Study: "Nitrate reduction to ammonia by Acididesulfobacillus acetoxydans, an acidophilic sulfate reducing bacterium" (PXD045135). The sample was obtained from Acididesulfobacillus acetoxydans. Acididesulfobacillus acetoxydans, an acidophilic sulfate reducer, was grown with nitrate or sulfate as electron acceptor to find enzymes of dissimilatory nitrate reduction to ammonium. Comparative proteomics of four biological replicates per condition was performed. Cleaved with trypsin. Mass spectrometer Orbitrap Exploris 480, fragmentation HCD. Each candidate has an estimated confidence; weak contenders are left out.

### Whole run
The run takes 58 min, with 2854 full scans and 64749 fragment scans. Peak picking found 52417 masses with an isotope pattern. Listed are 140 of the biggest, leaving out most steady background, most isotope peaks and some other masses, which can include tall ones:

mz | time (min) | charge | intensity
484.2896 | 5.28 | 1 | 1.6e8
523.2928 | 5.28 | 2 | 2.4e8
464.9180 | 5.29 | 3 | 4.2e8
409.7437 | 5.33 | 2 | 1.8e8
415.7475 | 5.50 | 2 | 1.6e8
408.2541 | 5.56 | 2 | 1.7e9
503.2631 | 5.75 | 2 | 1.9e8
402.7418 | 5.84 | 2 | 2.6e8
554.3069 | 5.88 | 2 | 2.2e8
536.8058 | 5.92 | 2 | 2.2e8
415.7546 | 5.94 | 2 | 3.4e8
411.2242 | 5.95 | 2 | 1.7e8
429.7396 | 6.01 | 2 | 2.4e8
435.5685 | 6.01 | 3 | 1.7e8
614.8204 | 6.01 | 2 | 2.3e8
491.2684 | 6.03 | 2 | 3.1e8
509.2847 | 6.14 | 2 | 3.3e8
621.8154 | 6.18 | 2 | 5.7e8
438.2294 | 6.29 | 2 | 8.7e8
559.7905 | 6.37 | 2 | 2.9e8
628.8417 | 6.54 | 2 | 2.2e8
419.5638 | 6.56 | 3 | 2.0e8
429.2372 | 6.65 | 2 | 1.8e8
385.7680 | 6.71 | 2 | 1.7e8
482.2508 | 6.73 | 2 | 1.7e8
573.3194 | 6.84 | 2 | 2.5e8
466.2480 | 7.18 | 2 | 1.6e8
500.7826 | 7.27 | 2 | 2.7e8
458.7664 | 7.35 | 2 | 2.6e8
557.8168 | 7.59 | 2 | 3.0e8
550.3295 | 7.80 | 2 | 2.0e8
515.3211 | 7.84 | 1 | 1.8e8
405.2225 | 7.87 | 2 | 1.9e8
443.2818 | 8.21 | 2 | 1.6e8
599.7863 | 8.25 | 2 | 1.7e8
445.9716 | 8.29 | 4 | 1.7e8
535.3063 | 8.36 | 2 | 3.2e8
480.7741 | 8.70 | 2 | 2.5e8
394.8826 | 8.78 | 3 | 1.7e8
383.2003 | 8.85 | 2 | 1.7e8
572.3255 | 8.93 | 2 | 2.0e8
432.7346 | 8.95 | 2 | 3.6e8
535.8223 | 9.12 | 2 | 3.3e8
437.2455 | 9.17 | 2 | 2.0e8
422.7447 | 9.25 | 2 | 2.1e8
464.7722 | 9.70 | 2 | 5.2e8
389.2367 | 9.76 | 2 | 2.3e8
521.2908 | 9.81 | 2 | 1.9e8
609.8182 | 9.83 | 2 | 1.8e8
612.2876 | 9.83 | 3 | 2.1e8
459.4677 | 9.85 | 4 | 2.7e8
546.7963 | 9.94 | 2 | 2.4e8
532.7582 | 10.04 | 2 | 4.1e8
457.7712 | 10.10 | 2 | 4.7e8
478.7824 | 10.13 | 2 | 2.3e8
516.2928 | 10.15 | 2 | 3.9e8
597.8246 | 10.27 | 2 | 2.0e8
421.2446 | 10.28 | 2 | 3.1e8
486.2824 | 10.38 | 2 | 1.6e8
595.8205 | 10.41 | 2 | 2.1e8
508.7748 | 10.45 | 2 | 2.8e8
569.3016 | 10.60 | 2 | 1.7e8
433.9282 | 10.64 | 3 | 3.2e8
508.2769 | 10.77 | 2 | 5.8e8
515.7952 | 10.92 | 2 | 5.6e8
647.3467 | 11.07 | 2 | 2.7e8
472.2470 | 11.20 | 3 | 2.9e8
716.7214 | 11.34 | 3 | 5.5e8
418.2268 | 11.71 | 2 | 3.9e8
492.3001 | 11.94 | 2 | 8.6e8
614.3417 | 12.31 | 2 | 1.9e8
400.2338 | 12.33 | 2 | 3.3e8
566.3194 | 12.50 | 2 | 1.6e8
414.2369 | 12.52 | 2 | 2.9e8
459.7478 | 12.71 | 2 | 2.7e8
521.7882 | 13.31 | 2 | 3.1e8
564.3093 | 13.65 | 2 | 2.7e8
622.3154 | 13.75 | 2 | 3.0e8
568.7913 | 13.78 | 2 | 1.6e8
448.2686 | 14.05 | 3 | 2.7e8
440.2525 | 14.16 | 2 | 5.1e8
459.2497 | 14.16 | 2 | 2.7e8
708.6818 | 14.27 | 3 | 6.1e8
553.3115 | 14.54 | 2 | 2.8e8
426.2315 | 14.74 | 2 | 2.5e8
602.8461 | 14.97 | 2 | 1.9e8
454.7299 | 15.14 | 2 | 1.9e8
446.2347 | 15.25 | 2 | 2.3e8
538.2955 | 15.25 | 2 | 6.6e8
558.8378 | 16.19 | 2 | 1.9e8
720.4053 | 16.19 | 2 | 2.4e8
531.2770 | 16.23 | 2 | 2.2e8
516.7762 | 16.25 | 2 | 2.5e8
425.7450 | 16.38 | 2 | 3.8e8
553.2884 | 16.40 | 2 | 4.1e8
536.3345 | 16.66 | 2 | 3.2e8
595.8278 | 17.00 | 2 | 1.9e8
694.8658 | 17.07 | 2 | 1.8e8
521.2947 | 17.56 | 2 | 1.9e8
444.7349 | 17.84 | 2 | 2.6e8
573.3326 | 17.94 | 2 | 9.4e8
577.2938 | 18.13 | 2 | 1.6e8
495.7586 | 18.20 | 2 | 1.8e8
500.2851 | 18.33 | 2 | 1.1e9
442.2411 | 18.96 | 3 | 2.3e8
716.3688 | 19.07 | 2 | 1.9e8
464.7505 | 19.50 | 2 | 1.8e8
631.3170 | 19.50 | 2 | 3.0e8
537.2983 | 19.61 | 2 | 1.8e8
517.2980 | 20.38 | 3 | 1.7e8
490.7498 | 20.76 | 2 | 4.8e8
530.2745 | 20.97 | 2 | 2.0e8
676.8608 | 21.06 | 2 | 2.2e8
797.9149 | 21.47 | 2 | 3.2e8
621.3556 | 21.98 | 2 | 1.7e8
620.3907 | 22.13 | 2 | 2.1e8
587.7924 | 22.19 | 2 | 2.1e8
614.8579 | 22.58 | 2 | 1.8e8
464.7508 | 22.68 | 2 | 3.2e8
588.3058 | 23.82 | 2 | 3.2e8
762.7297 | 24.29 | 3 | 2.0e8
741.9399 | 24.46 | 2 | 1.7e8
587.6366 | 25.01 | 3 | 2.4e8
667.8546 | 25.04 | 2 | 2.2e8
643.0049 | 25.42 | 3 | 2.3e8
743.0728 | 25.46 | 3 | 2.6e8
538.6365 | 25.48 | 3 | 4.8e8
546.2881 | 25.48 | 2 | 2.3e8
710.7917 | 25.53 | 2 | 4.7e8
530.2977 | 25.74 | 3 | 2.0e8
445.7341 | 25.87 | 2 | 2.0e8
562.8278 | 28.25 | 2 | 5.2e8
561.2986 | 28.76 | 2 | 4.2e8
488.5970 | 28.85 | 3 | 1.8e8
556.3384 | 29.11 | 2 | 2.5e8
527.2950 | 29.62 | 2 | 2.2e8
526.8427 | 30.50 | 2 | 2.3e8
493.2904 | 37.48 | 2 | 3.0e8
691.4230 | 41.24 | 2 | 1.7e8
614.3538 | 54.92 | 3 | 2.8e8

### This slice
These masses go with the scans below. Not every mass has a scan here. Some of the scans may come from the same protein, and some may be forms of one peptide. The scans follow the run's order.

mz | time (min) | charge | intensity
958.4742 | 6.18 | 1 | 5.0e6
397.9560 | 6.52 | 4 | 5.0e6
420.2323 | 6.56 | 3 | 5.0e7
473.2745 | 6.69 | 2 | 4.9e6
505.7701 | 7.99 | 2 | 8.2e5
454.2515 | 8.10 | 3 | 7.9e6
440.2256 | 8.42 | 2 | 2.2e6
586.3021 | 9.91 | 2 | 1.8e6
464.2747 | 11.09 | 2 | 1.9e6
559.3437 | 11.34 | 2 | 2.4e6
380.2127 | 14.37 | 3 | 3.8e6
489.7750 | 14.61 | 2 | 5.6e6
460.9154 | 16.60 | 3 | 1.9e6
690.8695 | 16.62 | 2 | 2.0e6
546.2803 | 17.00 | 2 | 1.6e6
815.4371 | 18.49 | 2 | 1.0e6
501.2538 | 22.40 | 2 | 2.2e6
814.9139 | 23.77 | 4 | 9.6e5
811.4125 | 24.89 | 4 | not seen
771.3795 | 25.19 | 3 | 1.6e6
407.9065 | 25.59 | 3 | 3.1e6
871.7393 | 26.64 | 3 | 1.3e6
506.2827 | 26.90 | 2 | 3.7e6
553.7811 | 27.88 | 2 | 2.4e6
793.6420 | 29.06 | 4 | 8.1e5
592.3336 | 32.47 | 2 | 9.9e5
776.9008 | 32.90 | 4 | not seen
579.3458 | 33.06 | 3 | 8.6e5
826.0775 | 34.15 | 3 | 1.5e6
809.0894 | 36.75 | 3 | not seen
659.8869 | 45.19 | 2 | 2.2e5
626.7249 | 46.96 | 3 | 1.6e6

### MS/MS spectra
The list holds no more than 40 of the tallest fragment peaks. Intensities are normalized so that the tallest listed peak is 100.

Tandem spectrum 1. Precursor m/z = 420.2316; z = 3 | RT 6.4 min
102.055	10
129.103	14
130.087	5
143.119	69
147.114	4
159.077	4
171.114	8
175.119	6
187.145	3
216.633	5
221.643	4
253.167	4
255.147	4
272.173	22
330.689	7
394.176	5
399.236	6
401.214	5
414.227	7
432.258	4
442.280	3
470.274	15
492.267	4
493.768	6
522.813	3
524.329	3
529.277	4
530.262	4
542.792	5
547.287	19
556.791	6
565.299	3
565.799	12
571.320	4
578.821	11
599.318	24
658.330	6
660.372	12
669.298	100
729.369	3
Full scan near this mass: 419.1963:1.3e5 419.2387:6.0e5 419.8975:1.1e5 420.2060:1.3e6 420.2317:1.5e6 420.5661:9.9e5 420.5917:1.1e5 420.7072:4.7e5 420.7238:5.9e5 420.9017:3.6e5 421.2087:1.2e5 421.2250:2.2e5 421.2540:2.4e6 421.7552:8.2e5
Best hit: LREAELDREK (0.99)
Annotated peaks: 147.114: y1, 432.258: y3, 216.633: y3²⁺, 547.287: y4, 660.372: y5, 330.689: y5²⁺, 399.236: b3, 470.274: b4, 599.318: b5, 492.267: b8²⁺, 556.791: b9²⁺, 129.103: y1-H2O, 130.087: y1-NH3, 529.277: y4-H2O, 530.262: y4-NH3, 253.167: b2-NH3, 442.280: a4, 571.320: a5, 414.227: p-H2O³⁺, 102.055: imm E

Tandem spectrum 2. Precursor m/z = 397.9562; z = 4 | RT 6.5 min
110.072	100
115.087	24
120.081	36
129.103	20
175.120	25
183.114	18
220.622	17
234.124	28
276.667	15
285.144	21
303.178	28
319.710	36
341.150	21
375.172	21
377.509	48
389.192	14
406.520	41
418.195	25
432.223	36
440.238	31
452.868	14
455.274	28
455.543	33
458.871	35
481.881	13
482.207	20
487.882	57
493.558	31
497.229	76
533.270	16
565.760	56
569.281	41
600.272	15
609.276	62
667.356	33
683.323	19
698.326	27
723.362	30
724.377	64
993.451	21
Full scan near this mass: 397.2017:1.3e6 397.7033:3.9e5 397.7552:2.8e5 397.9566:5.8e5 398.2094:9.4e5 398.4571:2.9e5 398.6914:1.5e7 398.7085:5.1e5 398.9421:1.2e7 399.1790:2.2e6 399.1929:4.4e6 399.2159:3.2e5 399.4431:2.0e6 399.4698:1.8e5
Best hit: AANHTQGILNHGAER (0.90)
Annotated peaks: 175.120: y1, 432.223: y4, 569.281: y5, 285.144: y5²⁺, 683.323: y6, 115.087: a2, 110.072: imm H
Likely interfering peptide: LNFSHGTHEEHGAR, 4+, precursor 398.69. Ions: 303.178: y3, 440.238: y4, 698.326: y6, 993.451: y9

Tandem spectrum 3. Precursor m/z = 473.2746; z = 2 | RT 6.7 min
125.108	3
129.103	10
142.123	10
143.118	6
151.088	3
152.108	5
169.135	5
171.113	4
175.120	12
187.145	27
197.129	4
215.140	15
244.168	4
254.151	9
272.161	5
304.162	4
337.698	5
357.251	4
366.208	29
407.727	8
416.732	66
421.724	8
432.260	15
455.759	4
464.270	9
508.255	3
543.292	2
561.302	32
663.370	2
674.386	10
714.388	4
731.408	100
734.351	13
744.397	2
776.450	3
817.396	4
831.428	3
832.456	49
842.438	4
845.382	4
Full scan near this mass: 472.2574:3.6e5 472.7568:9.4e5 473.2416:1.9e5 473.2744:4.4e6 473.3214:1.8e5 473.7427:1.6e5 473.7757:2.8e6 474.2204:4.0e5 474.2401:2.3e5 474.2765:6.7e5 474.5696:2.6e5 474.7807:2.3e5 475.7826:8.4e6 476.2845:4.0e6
Best hit: LTGLEKER (0.99)
Annotated peaks: 175.120: y1, 304.162: y2, 432.260: y3, 561.302: y4, 674.386: y5, 337.698: y5²⁺, 731.408: y6, 366.208: y6²⁺, 832.456: y7, 416.732: y7²⁺, 215.140: b2, 272.161: b3, 543.292: y4-H2O, 714.388: y6-NH3, 407.727: y7-H2O²⁺, 197.129: b2-H2O, 254.151: b3-H2O, 187.145: a2, 244.168: a3, 464.270: p-H2O²⁺, 143.118: int. GL-CO, 171.113: int. GL

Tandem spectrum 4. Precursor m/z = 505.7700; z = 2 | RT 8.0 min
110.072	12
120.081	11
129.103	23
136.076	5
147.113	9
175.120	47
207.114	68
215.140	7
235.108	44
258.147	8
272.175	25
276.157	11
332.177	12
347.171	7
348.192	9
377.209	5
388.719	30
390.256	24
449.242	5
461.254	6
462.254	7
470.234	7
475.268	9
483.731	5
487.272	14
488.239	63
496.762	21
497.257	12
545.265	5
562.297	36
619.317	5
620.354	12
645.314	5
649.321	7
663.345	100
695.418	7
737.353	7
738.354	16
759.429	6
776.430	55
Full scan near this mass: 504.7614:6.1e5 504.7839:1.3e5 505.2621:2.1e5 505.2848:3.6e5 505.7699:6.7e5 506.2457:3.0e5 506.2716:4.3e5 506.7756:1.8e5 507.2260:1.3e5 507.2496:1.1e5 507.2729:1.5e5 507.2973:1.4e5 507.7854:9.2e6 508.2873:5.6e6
Best hit: SFITSKGDR (0.99)
Annotated peaks: 175.120: y1, 347.171: y3, 475.268: y4, 562.297: y5, 663.345: y6, 332.177: y6²⁺, 776.430: y7, 388.719: y7²⁺, 462.254: y8²⁺, 235.108: b2, 348.192: b3, 449.242: b4, 545.265: y5-NH3, 207.114: a2, 496.762: p-H2O²⁺, 497.257: p-NH3²⁺, 215.140: int. IT, 120.081: imm F

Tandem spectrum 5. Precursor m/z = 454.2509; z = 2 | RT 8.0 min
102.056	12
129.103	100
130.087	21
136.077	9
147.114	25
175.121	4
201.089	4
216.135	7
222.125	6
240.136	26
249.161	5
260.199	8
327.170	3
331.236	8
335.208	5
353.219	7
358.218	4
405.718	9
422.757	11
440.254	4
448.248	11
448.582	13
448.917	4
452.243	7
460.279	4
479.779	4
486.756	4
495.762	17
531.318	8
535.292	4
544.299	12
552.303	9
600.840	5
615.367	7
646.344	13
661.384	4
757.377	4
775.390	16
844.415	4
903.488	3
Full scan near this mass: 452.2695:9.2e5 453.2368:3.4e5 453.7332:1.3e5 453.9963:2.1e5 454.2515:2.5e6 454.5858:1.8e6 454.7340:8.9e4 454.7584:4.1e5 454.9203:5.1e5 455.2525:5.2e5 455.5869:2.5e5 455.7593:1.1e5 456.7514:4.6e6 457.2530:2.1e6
Best hit: QFTAEALK (0.90)
Annotated peaks: 147.114: y1, 260.199: y2, 331.236: y3, 460.279: y4, 531.318: y5, 129.103: y1-H2O, 130.087: y1-NH3, 102.056: imm E

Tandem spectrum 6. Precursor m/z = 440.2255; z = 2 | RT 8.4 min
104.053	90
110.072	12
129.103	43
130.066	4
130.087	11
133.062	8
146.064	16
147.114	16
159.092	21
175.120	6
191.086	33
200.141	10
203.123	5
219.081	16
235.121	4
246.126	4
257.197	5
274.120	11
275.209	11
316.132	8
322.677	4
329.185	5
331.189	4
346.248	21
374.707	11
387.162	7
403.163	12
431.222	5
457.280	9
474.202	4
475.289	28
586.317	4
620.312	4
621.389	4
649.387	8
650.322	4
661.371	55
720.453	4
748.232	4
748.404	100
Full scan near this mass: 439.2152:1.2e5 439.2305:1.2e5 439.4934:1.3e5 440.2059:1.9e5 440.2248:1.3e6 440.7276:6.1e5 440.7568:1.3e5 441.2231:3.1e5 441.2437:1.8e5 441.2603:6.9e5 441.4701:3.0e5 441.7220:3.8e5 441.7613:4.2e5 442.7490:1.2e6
Best hit: MSWEAKK (0.99)
Annotated peaks: 147.114: y1, 275.209: y2, 346.248: y3, 475.289: y4, 661.371: y5, 331.189: y5²⁺, 748.404: y6, 374.707: y6²⁺, 219.081: b2, 129.103: y1-H2O, 130.087: y1-NH3, 257.197: y2-H2O, 457.280: y4-H2O, 322.677: y5-NH3²⁺, 191.086: a2, 431.222: p-H2O²⁺, 200.141: int. AK, 246.126: int. SW-CO, 274.120: int. SW, 316.132: int. WE, 329.185: int. EAK, 403.163: int. SWE, 474.202: int. SWEA, 104.053: imm M, 159.092: imm W

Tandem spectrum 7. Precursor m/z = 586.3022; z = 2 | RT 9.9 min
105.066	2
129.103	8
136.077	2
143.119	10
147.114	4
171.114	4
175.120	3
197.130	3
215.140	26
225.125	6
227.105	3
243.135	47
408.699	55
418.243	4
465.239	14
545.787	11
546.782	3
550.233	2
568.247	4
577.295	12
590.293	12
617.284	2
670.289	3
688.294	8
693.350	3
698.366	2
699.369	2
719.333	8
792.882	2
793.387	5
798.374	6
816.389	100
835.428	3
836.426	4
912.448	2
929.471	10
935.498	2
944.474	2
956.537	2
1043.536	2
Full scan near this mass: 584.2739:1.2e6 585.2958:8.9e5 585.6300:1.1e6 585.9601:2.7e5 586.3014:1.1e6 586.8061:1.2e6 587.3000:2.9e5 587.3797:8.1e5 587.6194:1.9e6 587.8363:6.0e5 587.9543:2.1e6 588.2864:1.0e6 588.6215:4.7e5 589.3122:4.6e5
Best hit: ELLPEGDRDK (0.99)
Annotated peaks: 147.114: y1, 418.243: y3, 590.293: y5, 719.333: y6, 816.389: y7, 408.699: y7²⁺, 929.471: y8, 465.239: y8²⁺, 243.135: b2, 129.103: y1-H2O, 798.374: y7-H2O, 912.448: y8-NH3, 225.125: b2-H2O, 215.140: a2, 577.295: p-H2O²⁺, 227.105: int. PE

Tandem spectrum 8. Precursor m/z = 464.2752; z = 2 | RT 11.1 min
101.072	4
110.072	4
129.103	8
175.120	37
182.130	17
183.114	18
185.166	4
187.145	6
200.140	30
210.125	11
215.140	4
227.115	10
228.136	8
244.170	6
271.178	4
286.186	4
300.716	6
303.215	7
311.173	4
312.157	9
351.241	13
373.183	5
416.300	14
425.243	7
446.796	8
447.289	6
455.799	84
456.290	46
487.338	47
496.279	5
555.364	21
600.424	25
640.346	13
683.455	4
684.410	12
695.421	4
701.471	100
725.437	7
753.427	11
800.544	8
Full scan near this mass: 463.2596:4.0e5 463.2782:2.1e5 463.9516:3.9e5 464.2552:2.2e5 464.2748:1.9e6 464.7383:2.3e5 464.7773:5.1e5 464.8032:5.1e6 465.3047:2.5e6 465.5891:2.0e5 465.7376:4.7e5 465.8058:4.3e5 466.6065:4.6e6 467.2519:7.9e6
Best hit: SREPGILR (0.98)
Annotated peaks: 175.120: y1, 555.364: y5, 684.410: y6, 373.183: b3, 640.346: b6, 753.427: b7, 271.178: y2-NH3, 227.115: b2-NH3, 725.437: a7

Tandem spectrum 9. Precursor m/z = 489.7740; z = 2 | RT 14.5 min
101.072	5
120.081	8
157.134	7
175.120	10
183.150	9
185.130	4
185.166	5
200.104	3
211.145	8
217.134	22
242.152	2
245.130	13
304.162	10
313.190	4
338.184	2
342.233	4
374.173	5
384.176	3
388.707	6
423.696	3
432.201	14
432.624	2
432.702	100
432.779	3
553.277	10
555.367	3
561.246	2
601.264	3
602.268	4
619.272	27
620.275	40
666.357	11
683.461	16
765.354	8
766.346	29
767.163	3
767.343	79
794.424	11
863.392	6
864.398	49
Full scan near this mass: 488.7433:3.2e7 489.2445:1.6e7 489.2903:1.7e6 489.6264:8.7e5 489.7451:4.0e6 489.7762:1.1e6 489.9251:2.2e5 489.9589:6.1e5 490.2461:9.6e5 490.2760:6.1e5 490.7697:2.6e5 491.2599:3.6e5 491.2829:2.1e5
Best hit: LAQLTNYR (0.90)
Annotated peaks: 175.120: y1, 338.184: y2, 553.277: y4, 666.357: y5, 794.424: y6, 185.130: b2, 313.190: b3, 388.707: y6-H2O²⁺, 157.134: a2, 101.072: imm Q

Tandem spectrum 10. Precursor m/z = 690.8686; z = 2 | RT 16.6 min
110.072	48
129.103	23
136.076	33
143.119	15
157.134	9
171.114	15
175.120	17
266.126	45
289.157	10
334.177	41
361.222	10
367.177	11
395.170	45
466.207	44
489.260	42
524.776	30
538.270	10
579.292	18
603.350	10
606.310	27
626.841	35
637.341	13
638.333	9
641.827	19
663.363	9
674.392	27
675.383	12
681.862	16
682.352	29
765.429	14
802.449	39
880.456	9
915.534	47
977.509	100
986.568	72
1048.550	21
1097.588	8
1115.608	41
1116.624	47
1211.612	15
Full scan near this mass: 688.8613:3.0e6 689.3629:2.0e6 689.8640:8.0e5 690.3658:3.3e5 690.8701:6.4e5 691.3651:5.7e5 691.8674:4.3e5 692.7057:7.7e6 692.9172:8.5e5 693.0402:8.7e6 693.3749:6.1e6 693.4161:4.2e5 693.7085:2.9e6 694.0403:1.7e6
Best hit: AGHEALQALEVSR (0.99)
Annotated peaks: 175.120: y1, 361.222: y3, 603.350: y5, 674.392: y6, 802.449: y7, 915.534: y8, 986.568: y9, 1115.608: y10, 626.841: y11²⁺, 266.126: b3, 395.170: b4, 466.207: b5, 579.292: b6, 367.177: a4, 681.862: p-H2O²⁺, 682.352: p-NH3²⁺, 110.072: imm H

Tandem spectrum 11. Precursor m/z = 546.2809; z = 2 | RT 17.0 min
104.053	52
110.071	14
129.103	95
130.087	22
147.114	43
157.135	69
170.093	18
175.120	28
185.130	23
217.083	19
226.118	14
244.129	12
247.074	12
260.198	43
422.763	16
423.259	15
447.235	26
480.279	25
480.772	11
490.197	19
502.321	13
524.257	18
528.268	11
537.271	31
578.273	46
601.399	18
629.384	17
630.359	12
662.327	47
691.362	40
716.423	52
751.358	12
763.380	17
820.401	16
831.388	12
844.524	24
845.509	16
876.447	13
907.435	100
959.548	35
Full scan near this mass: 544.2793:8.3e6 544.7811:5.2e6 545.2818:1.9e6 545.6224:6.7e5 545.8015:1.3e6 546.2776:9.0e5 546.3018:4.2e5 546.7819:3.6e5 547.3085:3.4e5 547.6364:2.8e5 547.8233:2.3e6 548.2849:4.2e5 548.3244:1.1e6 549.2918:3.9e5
Best hit: AISELMTNGR (0.99)
Annotated peaks: 175.120: y1, 447.235: y4, 578.273: y5, 691.362: y6, 820.401: y7, 907.435: y8, 185.130: b2, 157.135: a2, 104.053: imm M
Likely interfering peptide: MDKDVLELK, 2+, precursor 545.80. Ions: 147.114: y1, 247.074: b2, 260.198: y2, 490.197: b4, 601.399: y5, 716.423: y6, 844.524: y7, 959.548: y8

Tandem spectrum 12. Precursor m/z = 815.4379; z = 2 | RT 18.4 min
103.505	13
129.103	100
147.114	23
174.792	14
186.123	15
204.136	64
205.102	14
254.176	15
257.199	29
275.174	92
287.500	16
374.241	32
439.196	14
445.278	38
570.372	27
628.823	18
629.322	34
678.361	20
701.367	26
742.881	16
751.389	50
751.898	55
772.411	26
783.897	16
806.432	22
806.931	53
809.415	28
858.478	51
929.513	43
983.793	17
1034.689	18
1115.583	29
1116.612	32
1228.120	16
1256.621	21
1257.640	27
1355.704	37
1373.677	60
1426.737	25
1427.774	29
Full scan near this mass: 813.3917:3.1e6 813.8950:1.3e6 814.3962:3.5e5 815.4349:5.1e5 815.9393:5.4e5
Best hit: KKEEWAGNLEAVAGK (0.99)
Annotated peaks: 147.114: y1, 204.136: y2, 275.174: y3, 374.241: y4, 445.278: y5, 858.478: y9, 929.513: y10, 1115.583: y11, 1373.677: y13, 751.389: y14²⁺, 257.199: b2, 701.367: b5, 772.411: b6, 1256.621: b11, 628.823: b11²⁺, 1355.704: b12, 678.361: b12²⁺, 1426.737: b13, 129.103: y1-H2O, 186.123: y2-H2O, 742.881: y14-NH3²⁺, 806.432: p-H2O²⁺, 806.931: p-NH3²⁺

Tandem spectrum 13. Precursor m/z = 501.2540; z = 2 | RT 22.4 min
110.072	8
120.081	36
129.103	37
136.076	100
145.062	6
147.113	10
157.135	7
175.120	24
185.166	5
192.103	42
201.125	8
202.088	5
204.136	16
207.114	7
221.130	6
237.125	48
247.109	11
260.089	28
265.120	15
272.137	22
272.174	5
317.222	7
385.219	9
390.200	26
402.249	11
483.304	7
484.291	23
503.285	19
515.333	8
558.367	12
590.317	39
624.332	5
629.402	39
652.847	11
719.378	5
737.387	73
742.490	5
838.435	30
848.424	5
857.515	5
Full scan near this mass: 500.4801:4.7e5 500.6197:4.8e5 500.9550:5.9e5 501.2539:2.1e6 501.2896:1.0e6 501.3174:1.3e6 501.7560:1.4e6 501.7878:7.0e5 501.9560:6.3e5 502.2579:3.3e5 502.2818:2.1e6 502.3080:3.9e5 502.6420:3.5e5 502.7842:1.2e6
Best hit: YTFSLGEGK (0.99)
Annotated peaks: 147.113: y1, 204.136: y2, 390.200: y4, 503.285: y5, 590.317: y6, 737.387: y7, 838.435: y8, 265.120: b2, 129.103: y1-H2O, 719.378: y7-H2O, 247.109: b2-H2O, 237.125: a2, 201.125: int. SL, 120.081: imm F, 136.076: imm Y
Likely interfering peptide: SGDIAAAVGLK, 2+, precursor 501.29. Ions: 145.062: b2, 260.089: b3, 317.222: y3, 558.367: y6, 629.402: y7, 742.490: y8, 857.515: y9

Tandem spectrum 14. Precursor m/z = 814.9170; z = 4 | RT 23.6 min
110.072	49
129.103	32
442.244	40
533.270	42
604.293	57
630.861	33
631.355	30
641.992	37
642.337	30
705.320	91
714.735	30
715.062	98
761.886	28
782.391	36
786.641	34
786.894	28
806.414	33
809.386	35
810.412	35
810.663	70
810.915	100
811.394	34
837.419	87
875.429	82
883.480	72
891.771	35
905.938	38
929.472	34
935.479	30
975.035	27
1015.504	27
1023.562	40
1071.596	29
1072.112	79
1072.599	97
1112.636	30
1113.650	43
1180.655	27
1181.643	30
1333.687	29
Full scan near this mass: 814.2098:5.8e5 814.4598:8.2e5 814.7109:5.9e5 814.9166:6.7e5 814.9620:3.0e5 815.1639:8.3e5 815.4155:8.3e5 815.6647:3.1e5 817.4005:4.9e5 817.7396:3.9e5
Best hit: LTEQLKQTEFDLHGVEKEQQGLGDASAER (0.60)
Annotated peaks: 533.270: y5, 705.320: y7, 875.429: y9, 837.419: y16²⁺, 905.938: y17²⁺, 604.293: y17³⁺, 641.992: y18³⁺, 786.641: y28⁴⁺, 1333.687: b11, 810.412: p-H2O⁴⁺, 810.663: p-NH3⁴⁺, 110.072: imm H, 786.894: y28⁴⁺ iso1, 810.915: p-NH3⁴⁺ iso1

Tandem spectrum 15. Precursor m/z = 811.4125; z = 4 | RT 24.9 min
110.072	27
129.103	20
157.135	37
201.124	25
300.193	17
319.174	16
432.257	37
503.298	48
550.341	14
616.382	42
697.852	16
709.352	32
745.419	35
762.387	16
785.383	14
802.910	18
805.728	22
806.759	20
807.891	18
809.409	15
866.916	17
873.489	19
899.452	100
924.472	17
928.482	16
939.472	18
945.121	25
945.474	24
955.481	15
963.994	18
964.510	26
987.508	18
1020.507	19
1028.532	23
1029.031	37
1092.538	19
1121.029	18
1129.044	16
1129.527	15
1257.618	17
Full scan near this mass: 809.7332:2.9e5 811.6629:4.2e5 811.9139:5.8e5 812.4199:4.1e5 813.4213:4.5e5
Best hit: ALTEKQQEMQEEGNQRELNLQELAISGR (0.90)
Annotated peaks: 319.174: y3, 432.257: y4, 503.298: y5, 616.382: y6, 745.419: y7, 873.489: y8, 963.994: y17²⁺, 1028.532: y18²⁺, 1092.538: y19²⁺, 928.482: b8, 1129.044: b19²⁺, 955.481: y17-NH3²⁺, 157.135: a2, 1029.031: y18²⁺ iso1

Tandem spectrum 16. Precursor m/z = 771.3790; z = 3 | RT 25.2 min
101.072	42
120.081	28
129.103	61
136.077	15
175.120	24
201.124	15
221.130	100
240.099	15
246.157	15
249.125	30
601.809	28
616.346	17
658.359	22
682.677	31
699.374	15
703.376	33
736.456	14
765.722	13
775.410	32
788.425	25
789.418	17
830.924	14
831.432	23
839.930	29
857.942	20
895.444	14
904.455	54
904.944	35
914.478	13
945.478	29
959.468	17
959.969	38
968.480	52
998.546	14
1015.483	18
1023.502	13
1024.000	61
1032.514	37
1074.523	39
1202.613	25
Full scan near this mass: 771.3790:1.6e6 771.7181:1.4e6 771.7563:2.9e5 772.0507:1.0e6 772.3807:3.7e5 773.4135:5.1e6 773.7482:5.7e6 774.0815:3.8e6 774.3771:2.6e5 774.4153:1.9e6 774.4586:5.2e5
Best hit: TFQQEESFLKENQSQIEAR (0.99)
Annotated peaks: 175.120: y1, 246.157: y2, 616.346: y5, 703.376: y6, 831.432: y7, 945.478: y8, 1074.523: y9, 1202.613: y10, 601.809: y10²⁺, 658.359: y11²⁺, 775.410: y13²⁺, 839.930: y14²⁺, 904.455: y15²⁺, 968.480: y16²⁺, 1032.514: y17²⁺, 249.125: b2, 830.924: y14-H2O²⁺, 895.444: y15-H2O²⁺, 959.468: y16-H2O²⁺, 959.969: y16-NH3²⁺, 1023.502: y17-H2O²⁺, 1024.000: y17-NH3²⁺, 221.130: a2, 101.072: imm Q, 120.081: imm F

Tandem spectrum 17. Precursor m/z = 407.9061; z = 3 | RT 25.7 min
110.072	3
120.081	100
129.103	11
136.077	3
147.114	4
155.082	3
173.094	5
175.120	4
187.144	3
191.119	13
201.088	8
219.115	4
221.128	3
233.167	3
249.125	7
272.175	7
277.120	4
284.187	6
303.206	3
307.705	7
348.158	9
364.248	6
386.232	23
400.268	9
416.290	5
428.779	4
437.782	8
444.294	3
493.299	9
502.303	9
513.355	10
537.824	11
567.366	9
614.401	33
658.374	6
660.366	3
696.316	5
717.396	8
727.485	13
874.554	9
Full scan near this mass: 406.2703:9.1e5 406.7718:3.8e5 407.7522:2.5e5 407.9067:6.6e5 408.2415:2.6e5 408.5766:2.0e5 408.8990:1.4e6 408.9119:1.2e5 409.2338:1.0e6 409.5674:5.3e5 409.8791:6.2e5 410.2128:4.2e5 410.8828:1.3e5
Best hit: FAEFLTIKPR (0.99)
Annotated peaks: 175.120: y1, 272.175: y2, 400.268: y3, 513.355: y4, 614.401: y5, 307.705: y5²⁺, 727.485: y6, 364.248: y6²⁺, 874.554: y7, 437.782: y7²⁺, 502.303: y8²⁺, 537.824: y9²⁺, 219.115: b2, 348.158: b3, 428.779: y7-H2O²⁺, 493.299: y8-H2O²⁺, 191.119: a2, 173.094: int. AE-CO, 201.088: int. AE, 249.125: int. EF-CO, 277.120: int. EF, 120.081: imm F

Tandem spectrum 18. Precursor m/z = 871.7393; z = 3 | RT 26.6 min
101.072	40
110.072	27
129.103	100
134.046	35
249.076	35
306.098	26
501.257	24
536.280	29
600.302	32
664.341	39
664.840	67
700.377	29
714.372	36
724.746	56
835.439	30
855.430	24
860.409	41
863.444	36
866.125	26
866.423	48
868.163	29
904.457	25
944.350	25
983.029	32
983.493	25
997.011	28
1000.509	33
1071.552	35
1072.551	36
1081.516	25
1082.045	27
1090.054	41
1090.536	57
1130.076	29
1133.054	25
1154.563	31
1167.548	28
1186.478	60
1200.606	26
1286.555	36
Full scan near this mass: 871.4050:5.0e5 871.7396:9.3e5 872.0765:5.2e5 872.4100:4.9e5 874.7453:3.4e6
Best hit: TKKEAEQNAAQ(+0.98)QVLEHWGEEGDD (0.50); or TKKEAEQNAAQQ(+0.98)VLEHWGEEGDD (0.20); or TKKEAEQN(+0.98)AAQQVLEHWGEEGDD (0.10)
Positional isomers that this scan does not fully resolve.
Annotated peaks (first sequence): 134.046: y1, 249.076: y2, 306.098: y3, 944.350: y8, 1186.478: y10, 1000.509: b9, 1071.552: b10, 536.280: b10²⁺, 1200.606: b11, 664.840: b12²⁺, 714.372: b13²⁺, 835.439: b15²⁺, 997.011: b17²⁺, 1090.054: b19²⁺, 1154.563: b20²⁺, 983.493: b9-NH3, 1081.516: b19-NH3²⁺, 101.072: imm Q, 110.072: imm H, 1072.551: b10 iso1

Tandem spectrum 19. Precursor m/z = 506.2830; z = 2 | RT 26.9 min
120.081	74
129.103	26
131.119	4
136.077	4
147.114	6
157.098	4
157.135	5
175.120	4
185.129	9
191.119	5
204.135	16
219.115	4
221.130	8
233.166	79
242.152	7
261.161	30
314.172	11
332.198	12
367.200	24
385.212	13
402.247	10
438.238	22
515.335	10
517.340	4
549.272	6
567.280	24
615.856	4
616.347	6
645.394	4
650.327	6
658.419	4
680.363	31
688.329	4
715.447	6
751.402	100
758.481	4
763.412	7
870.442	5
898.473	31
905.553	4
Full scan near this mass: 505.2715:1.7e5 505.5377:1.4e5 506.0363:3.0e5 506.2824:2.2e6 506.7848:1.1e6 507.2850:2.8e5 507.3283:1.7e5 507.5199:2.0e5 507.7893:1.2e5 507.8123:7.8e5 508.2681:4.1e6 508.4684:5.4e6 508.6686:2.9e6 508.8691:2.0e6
Best hit: LFALEAYGK (0.99)
Annotated peaks: 147.114: y1, 204.135: y2, 367.200: y3, 438.238: y4, 567.280: y5, 680.363: y6, 751.402: y7, 898.473: y8, 261.161: b2, 332.198: b3, 129.103: y1-H2O, 549.272: y5-H2O, 233.166: a2, 157.135: int. AL-CO, 185.129: int. AL, 191.119: int. FA-CO, 219.115: int. FA, 314.172: int. ALE, 385.212: int. ALEA, 120.081: imm F, 136.077: imm Y

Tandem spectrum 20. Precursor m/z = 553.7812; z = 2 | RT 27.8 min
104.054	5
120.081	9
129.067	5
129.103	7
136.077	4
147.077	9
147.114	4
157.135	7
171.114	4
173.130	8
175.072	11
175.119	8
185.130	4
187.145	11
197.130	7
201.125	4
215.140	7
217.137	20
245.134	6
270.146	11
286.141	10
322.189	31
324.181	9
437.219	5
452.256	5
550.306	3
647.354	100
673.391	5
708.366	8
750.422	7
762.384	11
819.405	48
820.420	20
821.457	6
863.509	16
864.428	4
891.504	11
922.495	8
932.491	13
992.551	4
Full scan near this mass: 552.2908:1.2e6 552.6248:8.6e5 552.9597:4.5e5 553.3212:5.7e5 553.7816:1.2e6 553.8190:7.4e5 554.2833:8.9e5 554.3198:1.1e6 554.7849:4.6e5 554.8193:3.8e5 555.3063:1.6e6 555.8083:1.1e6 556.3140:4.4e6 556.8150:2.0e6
Best hit: SSLGDPLDFR (0.99)
Annotated peaks: 175.119: y1, 322.189: y2, 437.219: y3, 550.306: y4, 647.354: y5, 324.181: y5²⁺, 762.384: y6, 819.405: y7, 932.491: y8, 175.072: b2, 270.146: b3-H2O, 147.077: a2, 171.114: int. LG, 173.130: int. SL-CO, 201.125: int. SL, 286.141: int. LGD, 120.081: imm F

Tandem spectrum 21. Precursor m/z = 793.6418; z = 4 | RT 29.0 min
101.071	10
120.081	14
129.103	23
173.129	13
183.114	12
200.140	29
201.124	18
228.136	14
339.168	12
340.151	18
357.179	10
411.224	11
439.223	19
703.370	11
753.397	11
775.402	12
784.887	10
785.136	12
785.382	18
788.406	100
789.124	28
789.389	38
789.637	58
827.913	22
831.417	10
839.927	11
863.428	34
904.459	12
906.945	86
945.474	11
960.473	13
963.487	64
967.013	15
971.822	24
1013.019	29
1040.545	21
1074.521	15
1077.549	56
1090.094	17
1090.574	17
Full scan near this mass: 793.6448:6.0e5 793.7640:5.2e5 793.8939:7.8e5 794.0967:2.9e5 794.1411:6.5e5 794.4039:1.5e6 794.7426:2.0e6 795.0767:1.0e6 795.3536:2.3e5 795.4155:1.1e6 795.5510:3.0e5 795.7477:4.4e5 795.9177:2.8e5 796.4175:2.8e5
Relative to scan 16, this peptide measures about 859.42 Da heavier. Recurring here: that scan's y6, y7, y8, y9, y13²⁺, y14²⁺ and y15²⁺.
Best hit: QMTEEIKTFQQEESFLKENQSQIEAR (0.90)
Annotated peaks: 703.370: y6, 831.417: y7, 945.474: y8, 1074.521: y9, 775.402: y13²⁺, 839.927: y14²⁺, 904.459: y15²⁺, 101.071: a1, 789.124: p-H2O⁴⁺, 789.389: p-NH3⁴⁺, 120.081: imm F, 789.637: p-NH3⁴⁺ iso1

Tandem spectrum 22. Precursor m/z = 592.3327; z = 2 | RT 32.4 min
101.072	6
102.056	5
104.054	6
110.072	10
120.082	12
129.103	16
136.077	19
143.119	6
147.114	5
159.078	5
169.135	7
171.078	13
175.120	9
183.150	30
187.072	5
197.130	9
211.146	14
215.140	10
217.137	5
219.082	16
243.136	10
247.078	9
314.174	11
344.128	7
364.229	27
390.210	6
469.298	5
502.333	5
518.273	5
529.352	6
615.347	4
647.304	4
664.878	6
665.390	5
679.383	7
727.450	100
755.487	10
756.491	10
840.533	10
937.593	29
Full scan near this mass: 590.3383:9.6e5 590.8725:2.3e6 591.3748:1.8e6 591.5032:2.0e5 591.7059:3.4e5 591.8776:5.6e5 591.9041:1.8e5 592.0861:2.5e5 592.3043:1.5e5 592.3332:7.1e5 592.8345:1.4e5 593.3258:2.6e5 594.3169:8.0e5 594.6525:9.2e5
Best hit: DMPLPTLALGR (0.99)
Annotated peaks: 175.120: y1, 529.352: y5, 727.450: y7, 364.229: y7²⁺, 840.533: y8, 937.593: y9, 469.298: y9²⁺, 247.078: b2, 344.128: b3, 219.082: a2, 183.150: int. PL-CO, 197.130: int. TL-H2O, 211.146: int. PL, 215.140: int. TL, 104.054: imm M

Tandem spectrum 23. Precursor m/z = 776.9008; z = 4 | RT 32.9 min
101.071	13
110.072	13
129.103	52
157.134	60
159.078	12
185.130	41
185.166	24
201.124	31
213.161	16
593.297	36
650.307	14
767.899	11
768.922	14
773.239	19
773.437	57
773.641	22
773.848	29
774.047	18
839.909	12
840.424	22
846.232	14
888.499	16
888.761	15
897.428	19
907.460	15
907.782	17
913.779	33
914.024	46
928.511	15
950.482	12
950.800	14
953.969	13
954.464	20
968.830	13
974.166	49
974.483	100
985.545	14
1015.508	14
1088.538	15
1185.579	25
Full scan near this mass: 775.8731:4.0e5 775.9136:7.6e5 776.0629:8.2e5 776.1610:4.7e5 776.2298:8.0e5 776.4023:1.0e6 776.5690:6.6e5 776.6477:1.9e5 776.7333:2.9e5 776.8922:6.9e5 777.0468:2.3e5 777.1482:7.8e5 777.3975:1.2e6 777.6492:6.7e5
Best hit: ALAESDGLKEALLDLQDHPPGDEETLATR (0.90)
Annotated peaks: 1088.538: y10, 1185.579: y11, 593.297: y11²⁺, 839.909: y15²⁺, 897.428: y16²⁺, 953.969: y17²⁺, 907.460: y25³⁺, 950.482: y26³⁺, 974.166: y27³⁺, 185.130: b2, 157.134: a2, 101.071: imm Q, 110.072: imm H, 954.464: y17²⁺ iso1

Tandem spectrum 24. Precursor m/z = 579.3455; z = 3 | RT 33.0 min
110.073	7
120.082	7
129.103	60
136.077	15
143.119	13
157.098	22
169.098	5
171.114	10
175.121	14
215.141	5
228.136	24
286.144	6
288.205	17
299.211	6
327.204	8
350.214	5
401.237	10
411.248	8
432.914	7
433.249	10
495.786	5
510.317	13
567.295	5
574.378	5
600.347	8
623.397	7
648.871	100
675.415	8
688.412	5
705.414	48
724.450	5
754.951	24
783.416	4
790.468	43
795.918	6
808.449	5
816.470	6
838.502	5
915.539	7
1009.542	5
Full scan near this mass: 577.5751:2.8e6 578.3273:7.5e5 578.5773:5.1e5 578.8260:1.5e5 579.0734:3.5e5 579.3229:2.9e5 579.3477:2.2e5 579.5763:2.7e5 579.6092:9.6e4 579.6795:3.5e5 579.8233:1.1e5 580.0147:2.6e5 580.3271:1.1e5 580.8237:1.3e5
Best hit: GVAVLPAVLDDRLEIR (0.99)
Annotated peaks: 175.121: y1, 288.205: y2, 401.237: y6²⁺, 600.347: y10²⁺, 648.871: y11²⁺, 705.414: y12²⁺, 754.951: y13²⁺, 790.468: y14²⁺, 157.098: b2, 228.136: b3, 327.204: b4, 129.103: a2, 299.211: a4, 143.119: int. VA-CO, 169.098: int. PA, 171.114: int. VA

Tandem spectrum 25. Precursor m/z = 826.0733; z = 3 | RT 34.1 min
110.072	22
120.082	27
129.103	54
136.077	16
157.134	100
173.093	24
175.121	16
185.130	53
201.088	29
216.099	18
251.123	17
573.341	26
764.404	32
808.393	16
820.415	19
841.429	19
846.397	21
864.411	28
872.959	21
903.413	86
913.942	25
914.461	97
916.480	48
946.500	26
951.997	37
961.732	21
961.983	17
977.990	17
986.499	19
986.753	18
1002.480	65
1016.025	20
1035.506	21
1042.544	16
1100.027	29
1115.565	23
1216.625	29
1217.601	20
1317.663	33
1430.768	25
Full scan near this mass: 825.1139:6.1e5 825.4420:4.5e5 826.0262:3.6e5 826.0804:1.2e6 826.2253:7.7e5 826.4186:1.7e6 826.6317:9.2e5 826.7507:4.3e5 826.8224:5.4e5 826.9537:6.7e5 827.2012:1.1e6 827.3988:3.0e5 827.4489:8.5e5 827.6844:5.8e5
Best hit: AETGSGAASGSGILTTLVGFENHSGR (0.90)
Annotated peaks: 175.121: y1, 846.397: y7, 903.413: y8, 1002.480: y9, 1115.565: y10, 1216.625: y11, 1317.663: y12, 1430.768: y13, 872.959: y17²⁺, 916.480: y18²⁺, 951.997: y19²⁺, 1016.025: y21²⁺, 201.088: b2, 173.093: a2, 820.415: p-NH3³⁺, 216.099: int. SGA, 110.072: imm H, 120.082: imm F

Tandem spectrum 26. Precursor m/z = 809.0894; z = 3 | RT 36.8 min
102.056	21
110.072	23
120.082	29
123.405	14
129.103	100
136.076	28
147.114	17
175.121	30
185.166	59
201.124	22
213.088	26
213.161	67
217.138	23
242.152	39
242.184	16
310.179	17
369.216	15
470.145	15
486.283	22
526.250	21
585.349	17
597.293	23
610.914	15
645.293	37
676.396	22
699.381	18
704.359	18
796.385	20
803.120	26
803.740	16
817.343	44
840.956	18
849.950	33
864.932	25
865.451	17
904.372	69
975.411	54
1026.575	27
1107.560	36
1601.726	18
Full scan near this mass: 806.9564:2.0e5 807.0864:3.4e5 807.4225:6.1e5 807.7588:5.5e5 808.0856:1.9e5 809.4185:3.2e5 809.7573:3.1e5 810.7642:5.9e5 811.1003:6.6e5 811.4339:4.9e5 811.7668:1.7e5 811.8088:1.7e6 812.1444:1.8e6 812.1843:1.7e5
Best hit: VILQMLKPAIEDVASGDYGDYK (0.90)
Annotated peaks: 147.114: y1, 310.179: y2, 645.293: y5, 817.343: y7, 904.372: y8, 975.411: y9, 213.161: b2, 585.349: b5, 676.396: b12²⁺, 129.103: y1-H2O, 185.166: a2, 102.056: imm E, 136.076: imm Y

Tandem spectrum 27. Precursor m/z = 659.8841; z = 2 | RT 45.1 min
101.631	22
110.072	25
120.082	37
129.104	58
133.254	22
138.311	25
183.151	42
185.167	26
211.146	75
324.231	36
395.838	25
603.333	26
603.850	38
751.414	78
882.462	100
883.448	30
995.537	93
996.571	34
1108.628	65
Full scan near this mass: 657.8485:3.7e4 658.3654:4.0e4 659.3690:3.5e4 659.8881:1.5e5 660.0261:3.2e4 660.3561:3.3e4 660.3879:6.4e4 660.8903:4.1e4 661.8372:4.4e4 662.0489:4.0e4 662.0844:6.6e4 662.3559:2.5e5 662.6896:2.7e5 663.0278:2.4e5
Best hit: IPLLMSLATGFR (0.90)
Annotated peaks: 751.414: y7, 882.462: y8, 995.537: y9, 1108.628: y10, 603.333: y11²⁺, 211.146: b2, 324.231: b3, 183.151: a2, 120.082: imm F

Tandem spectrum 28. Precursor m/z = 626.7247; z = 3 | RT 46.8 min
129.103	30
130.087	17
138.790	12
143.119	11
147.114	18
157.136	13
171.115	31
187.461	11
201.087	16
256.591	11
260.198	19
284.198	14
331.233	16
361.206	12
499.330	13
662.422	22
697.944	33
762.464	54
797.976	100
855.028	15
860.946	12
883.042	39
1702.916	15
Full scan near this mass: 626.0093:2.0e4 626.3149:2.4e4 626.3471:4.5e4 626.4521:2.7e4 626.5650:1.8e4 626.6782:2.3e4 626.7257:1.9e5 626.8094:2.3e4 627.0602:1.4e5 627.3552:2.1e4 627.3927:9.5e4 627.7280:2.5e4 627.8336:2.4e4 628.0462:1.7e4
Best hit: LGLAEAAESLRPLLIALK (0.99)
Annotated peaks: 147.114: y1, 260.198: y2, 331.233: y3, 662.422: y12²⁺, 697.944: y13²⁺, 762.464: y14²⁺, 797.976: y15²⁺, 883.042: y17²⁺, 171.115: b2, 284.198: b3, 129.103: y1-H2O, 130.087: y1-NH3, 143.119: a2, 201.087: int. AE

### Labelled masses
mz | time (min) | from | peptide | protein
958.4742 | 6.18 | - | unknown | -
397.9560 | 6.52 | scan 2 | AANHTQGILNHGAER | Nuclease SbcCD subunit C (A0A8S0VVR2)
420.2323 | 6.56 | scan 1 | LREAELDREK | Nuclease SbcCD subunit C (A0A8S0VVR2)
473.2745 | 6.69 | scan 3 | LTGLEKER | Nuclease SbcCD subunit C (A0A8S0VVR2)
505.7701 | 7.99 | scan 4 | SFITSKGDR | HTH-type transcriptional regulatory protein TyrR (A0A8S0WX87)
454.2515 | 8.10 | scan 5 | QFTAEALK | HTH-type transcriptional regulatory protein TyrR (A0A8S0WX87)
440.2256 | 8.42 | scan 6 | MSWEAKK | Nuclease SbcCD subunit C (A0A8S0VVR2)
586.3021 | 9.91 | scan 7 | ELLPEGDRDK | Nuclease SbcCD subunit C (A0A8S0VVR2)
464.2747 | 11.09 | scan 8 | SREPGILR | Nuclease SbcCD subunit C (A0A8S0VVR2)
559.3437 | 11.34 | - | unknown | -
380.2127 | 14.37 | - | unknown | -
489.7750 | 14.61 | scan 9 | LAQLTNYR | Nuclease SbcCD subunit C (A0A8S0VVR2)
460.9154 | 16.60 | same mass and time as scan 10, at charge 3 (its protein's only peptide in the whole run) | AGHEALQALEVSR | FmdE, Molybdenum formylmethanofuran dehydrogenase operon (A0A8S0WGW3) (rests on one peptide)
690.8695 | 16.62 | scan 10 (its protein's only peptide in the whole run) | AGHEALQALEVSR | FmdE, Molybdenum formylmethanofuran dehydrogenase operon (A0A8S0WGW3) (rests on one peptide)
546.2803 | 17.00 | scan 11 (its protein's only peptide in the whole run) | AISELMTNGR | AsnC-type helix-turn-helix domain protein (A0A8S0W9R3) (rests on one peptide)
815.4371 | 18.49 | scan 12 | KKEEWAGNLEAVAGK | Nuclease SbcCD subunit C (A0A8S0VVR2)
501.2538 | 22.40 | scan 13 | YTFSLGEGK | Nuclease SbcCD subunit C (A0A8S0VVR2)
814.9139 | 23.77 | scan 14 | LTEQLKQTEFDLHGVEKEQQGLGDASAER (uncertain) | Nuclease SbcCD subunit C (A0A8S0VVR2), if the peptide is right
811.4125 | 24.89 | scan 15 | ALTEKQQEMQEEGNQRELNLQELAISGR | Nuclease SbcCD subunit C (A0A8S0VVR2)
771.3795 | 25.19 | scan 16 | TFQQEESFLKENQSQIEAR | Nuclease SbcCD subunit C (A0A8S0VVR2)
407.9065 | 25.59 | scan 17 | FAEFLTIKPR | Nuclease SbcCD subunit C (A0A8S0VVR2)
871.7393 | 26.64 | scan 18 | TKKEAEQNAAQ(+0.98)QVLEHWGEEGDD (only a guess) | rnc, if the peptide is right
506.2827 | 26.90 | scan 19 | LFALEAYGK | Nuclease SbcCD subunit C (A0A8S0VVR2)
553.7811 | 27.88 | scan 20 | SSLGDPLDFR | gatD
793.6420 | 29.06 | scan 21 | QMTEEIKTFQQEESFLKENQSQIEAR | Nuclease SbcCD subunit C (A0A8S0VVR2)
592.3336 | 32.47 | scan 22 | DMPLPTLALGR | histidine kinase (A0A8S0XZY9)
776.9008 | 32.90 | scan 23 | ALAESDGLKEALLDLQDHPPGDEETLATR | Nuclease SbcCD subunit C (A0A8S0VVR2)
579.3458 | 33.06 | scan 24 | GVAVLPAVLDDRLEIR | gatD
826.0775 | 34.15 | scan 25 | AETGSGAASGSGILTTLVGFENHSGR | gatD
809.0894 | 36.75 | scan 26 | VILQMLKPAIEDVASGDYGDYK | rnc
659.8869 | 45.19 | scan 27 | IPLLMSLATGFR | Type I phosphodiesterase / nucleotide pyrophosphatase (A0A8S0X6W5)
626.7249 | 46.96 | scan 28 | LGLAEAAESLRPLLIALK | Nuclease SbcCD subunit C (A0A8S0VVR2)

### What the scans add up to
- Scans 1, 2, 3, 6, 7, 8, 9, 12, 13, 15, 16, 17, 19, 21, 23 and 28: 16 peptides of Nuclease SbcCD subunit C (DEACI_0396, A0A8S0VVR2). These scans cover residues 59-73, 78-86, 156-165, 174-182, 282-299, 319-328, 342-349, 384-398, 404-410, 474-502, 675-684, 697-704, 812-839, 948-973 and 1071-1078 of its 1204 residues. Scan 14 may belong here too.
- Scans 4 and 5: 2 peptides of HTH-type transcriptional regulatory protein TyrR (DEACI_1464, A0A8S0WX87). These scans cover residues 375-382 and 403-411 of its 488 residues.
- Scans 20, 24 and 25: 3 peptides of Lipid II isoglutaminyl synthase (glutamine-hydrolyzing) subunit GatD (gatD, A0A8S0WMP7). These scans cover residues 41-50, 188-213 and 275-290 of its 301 residues.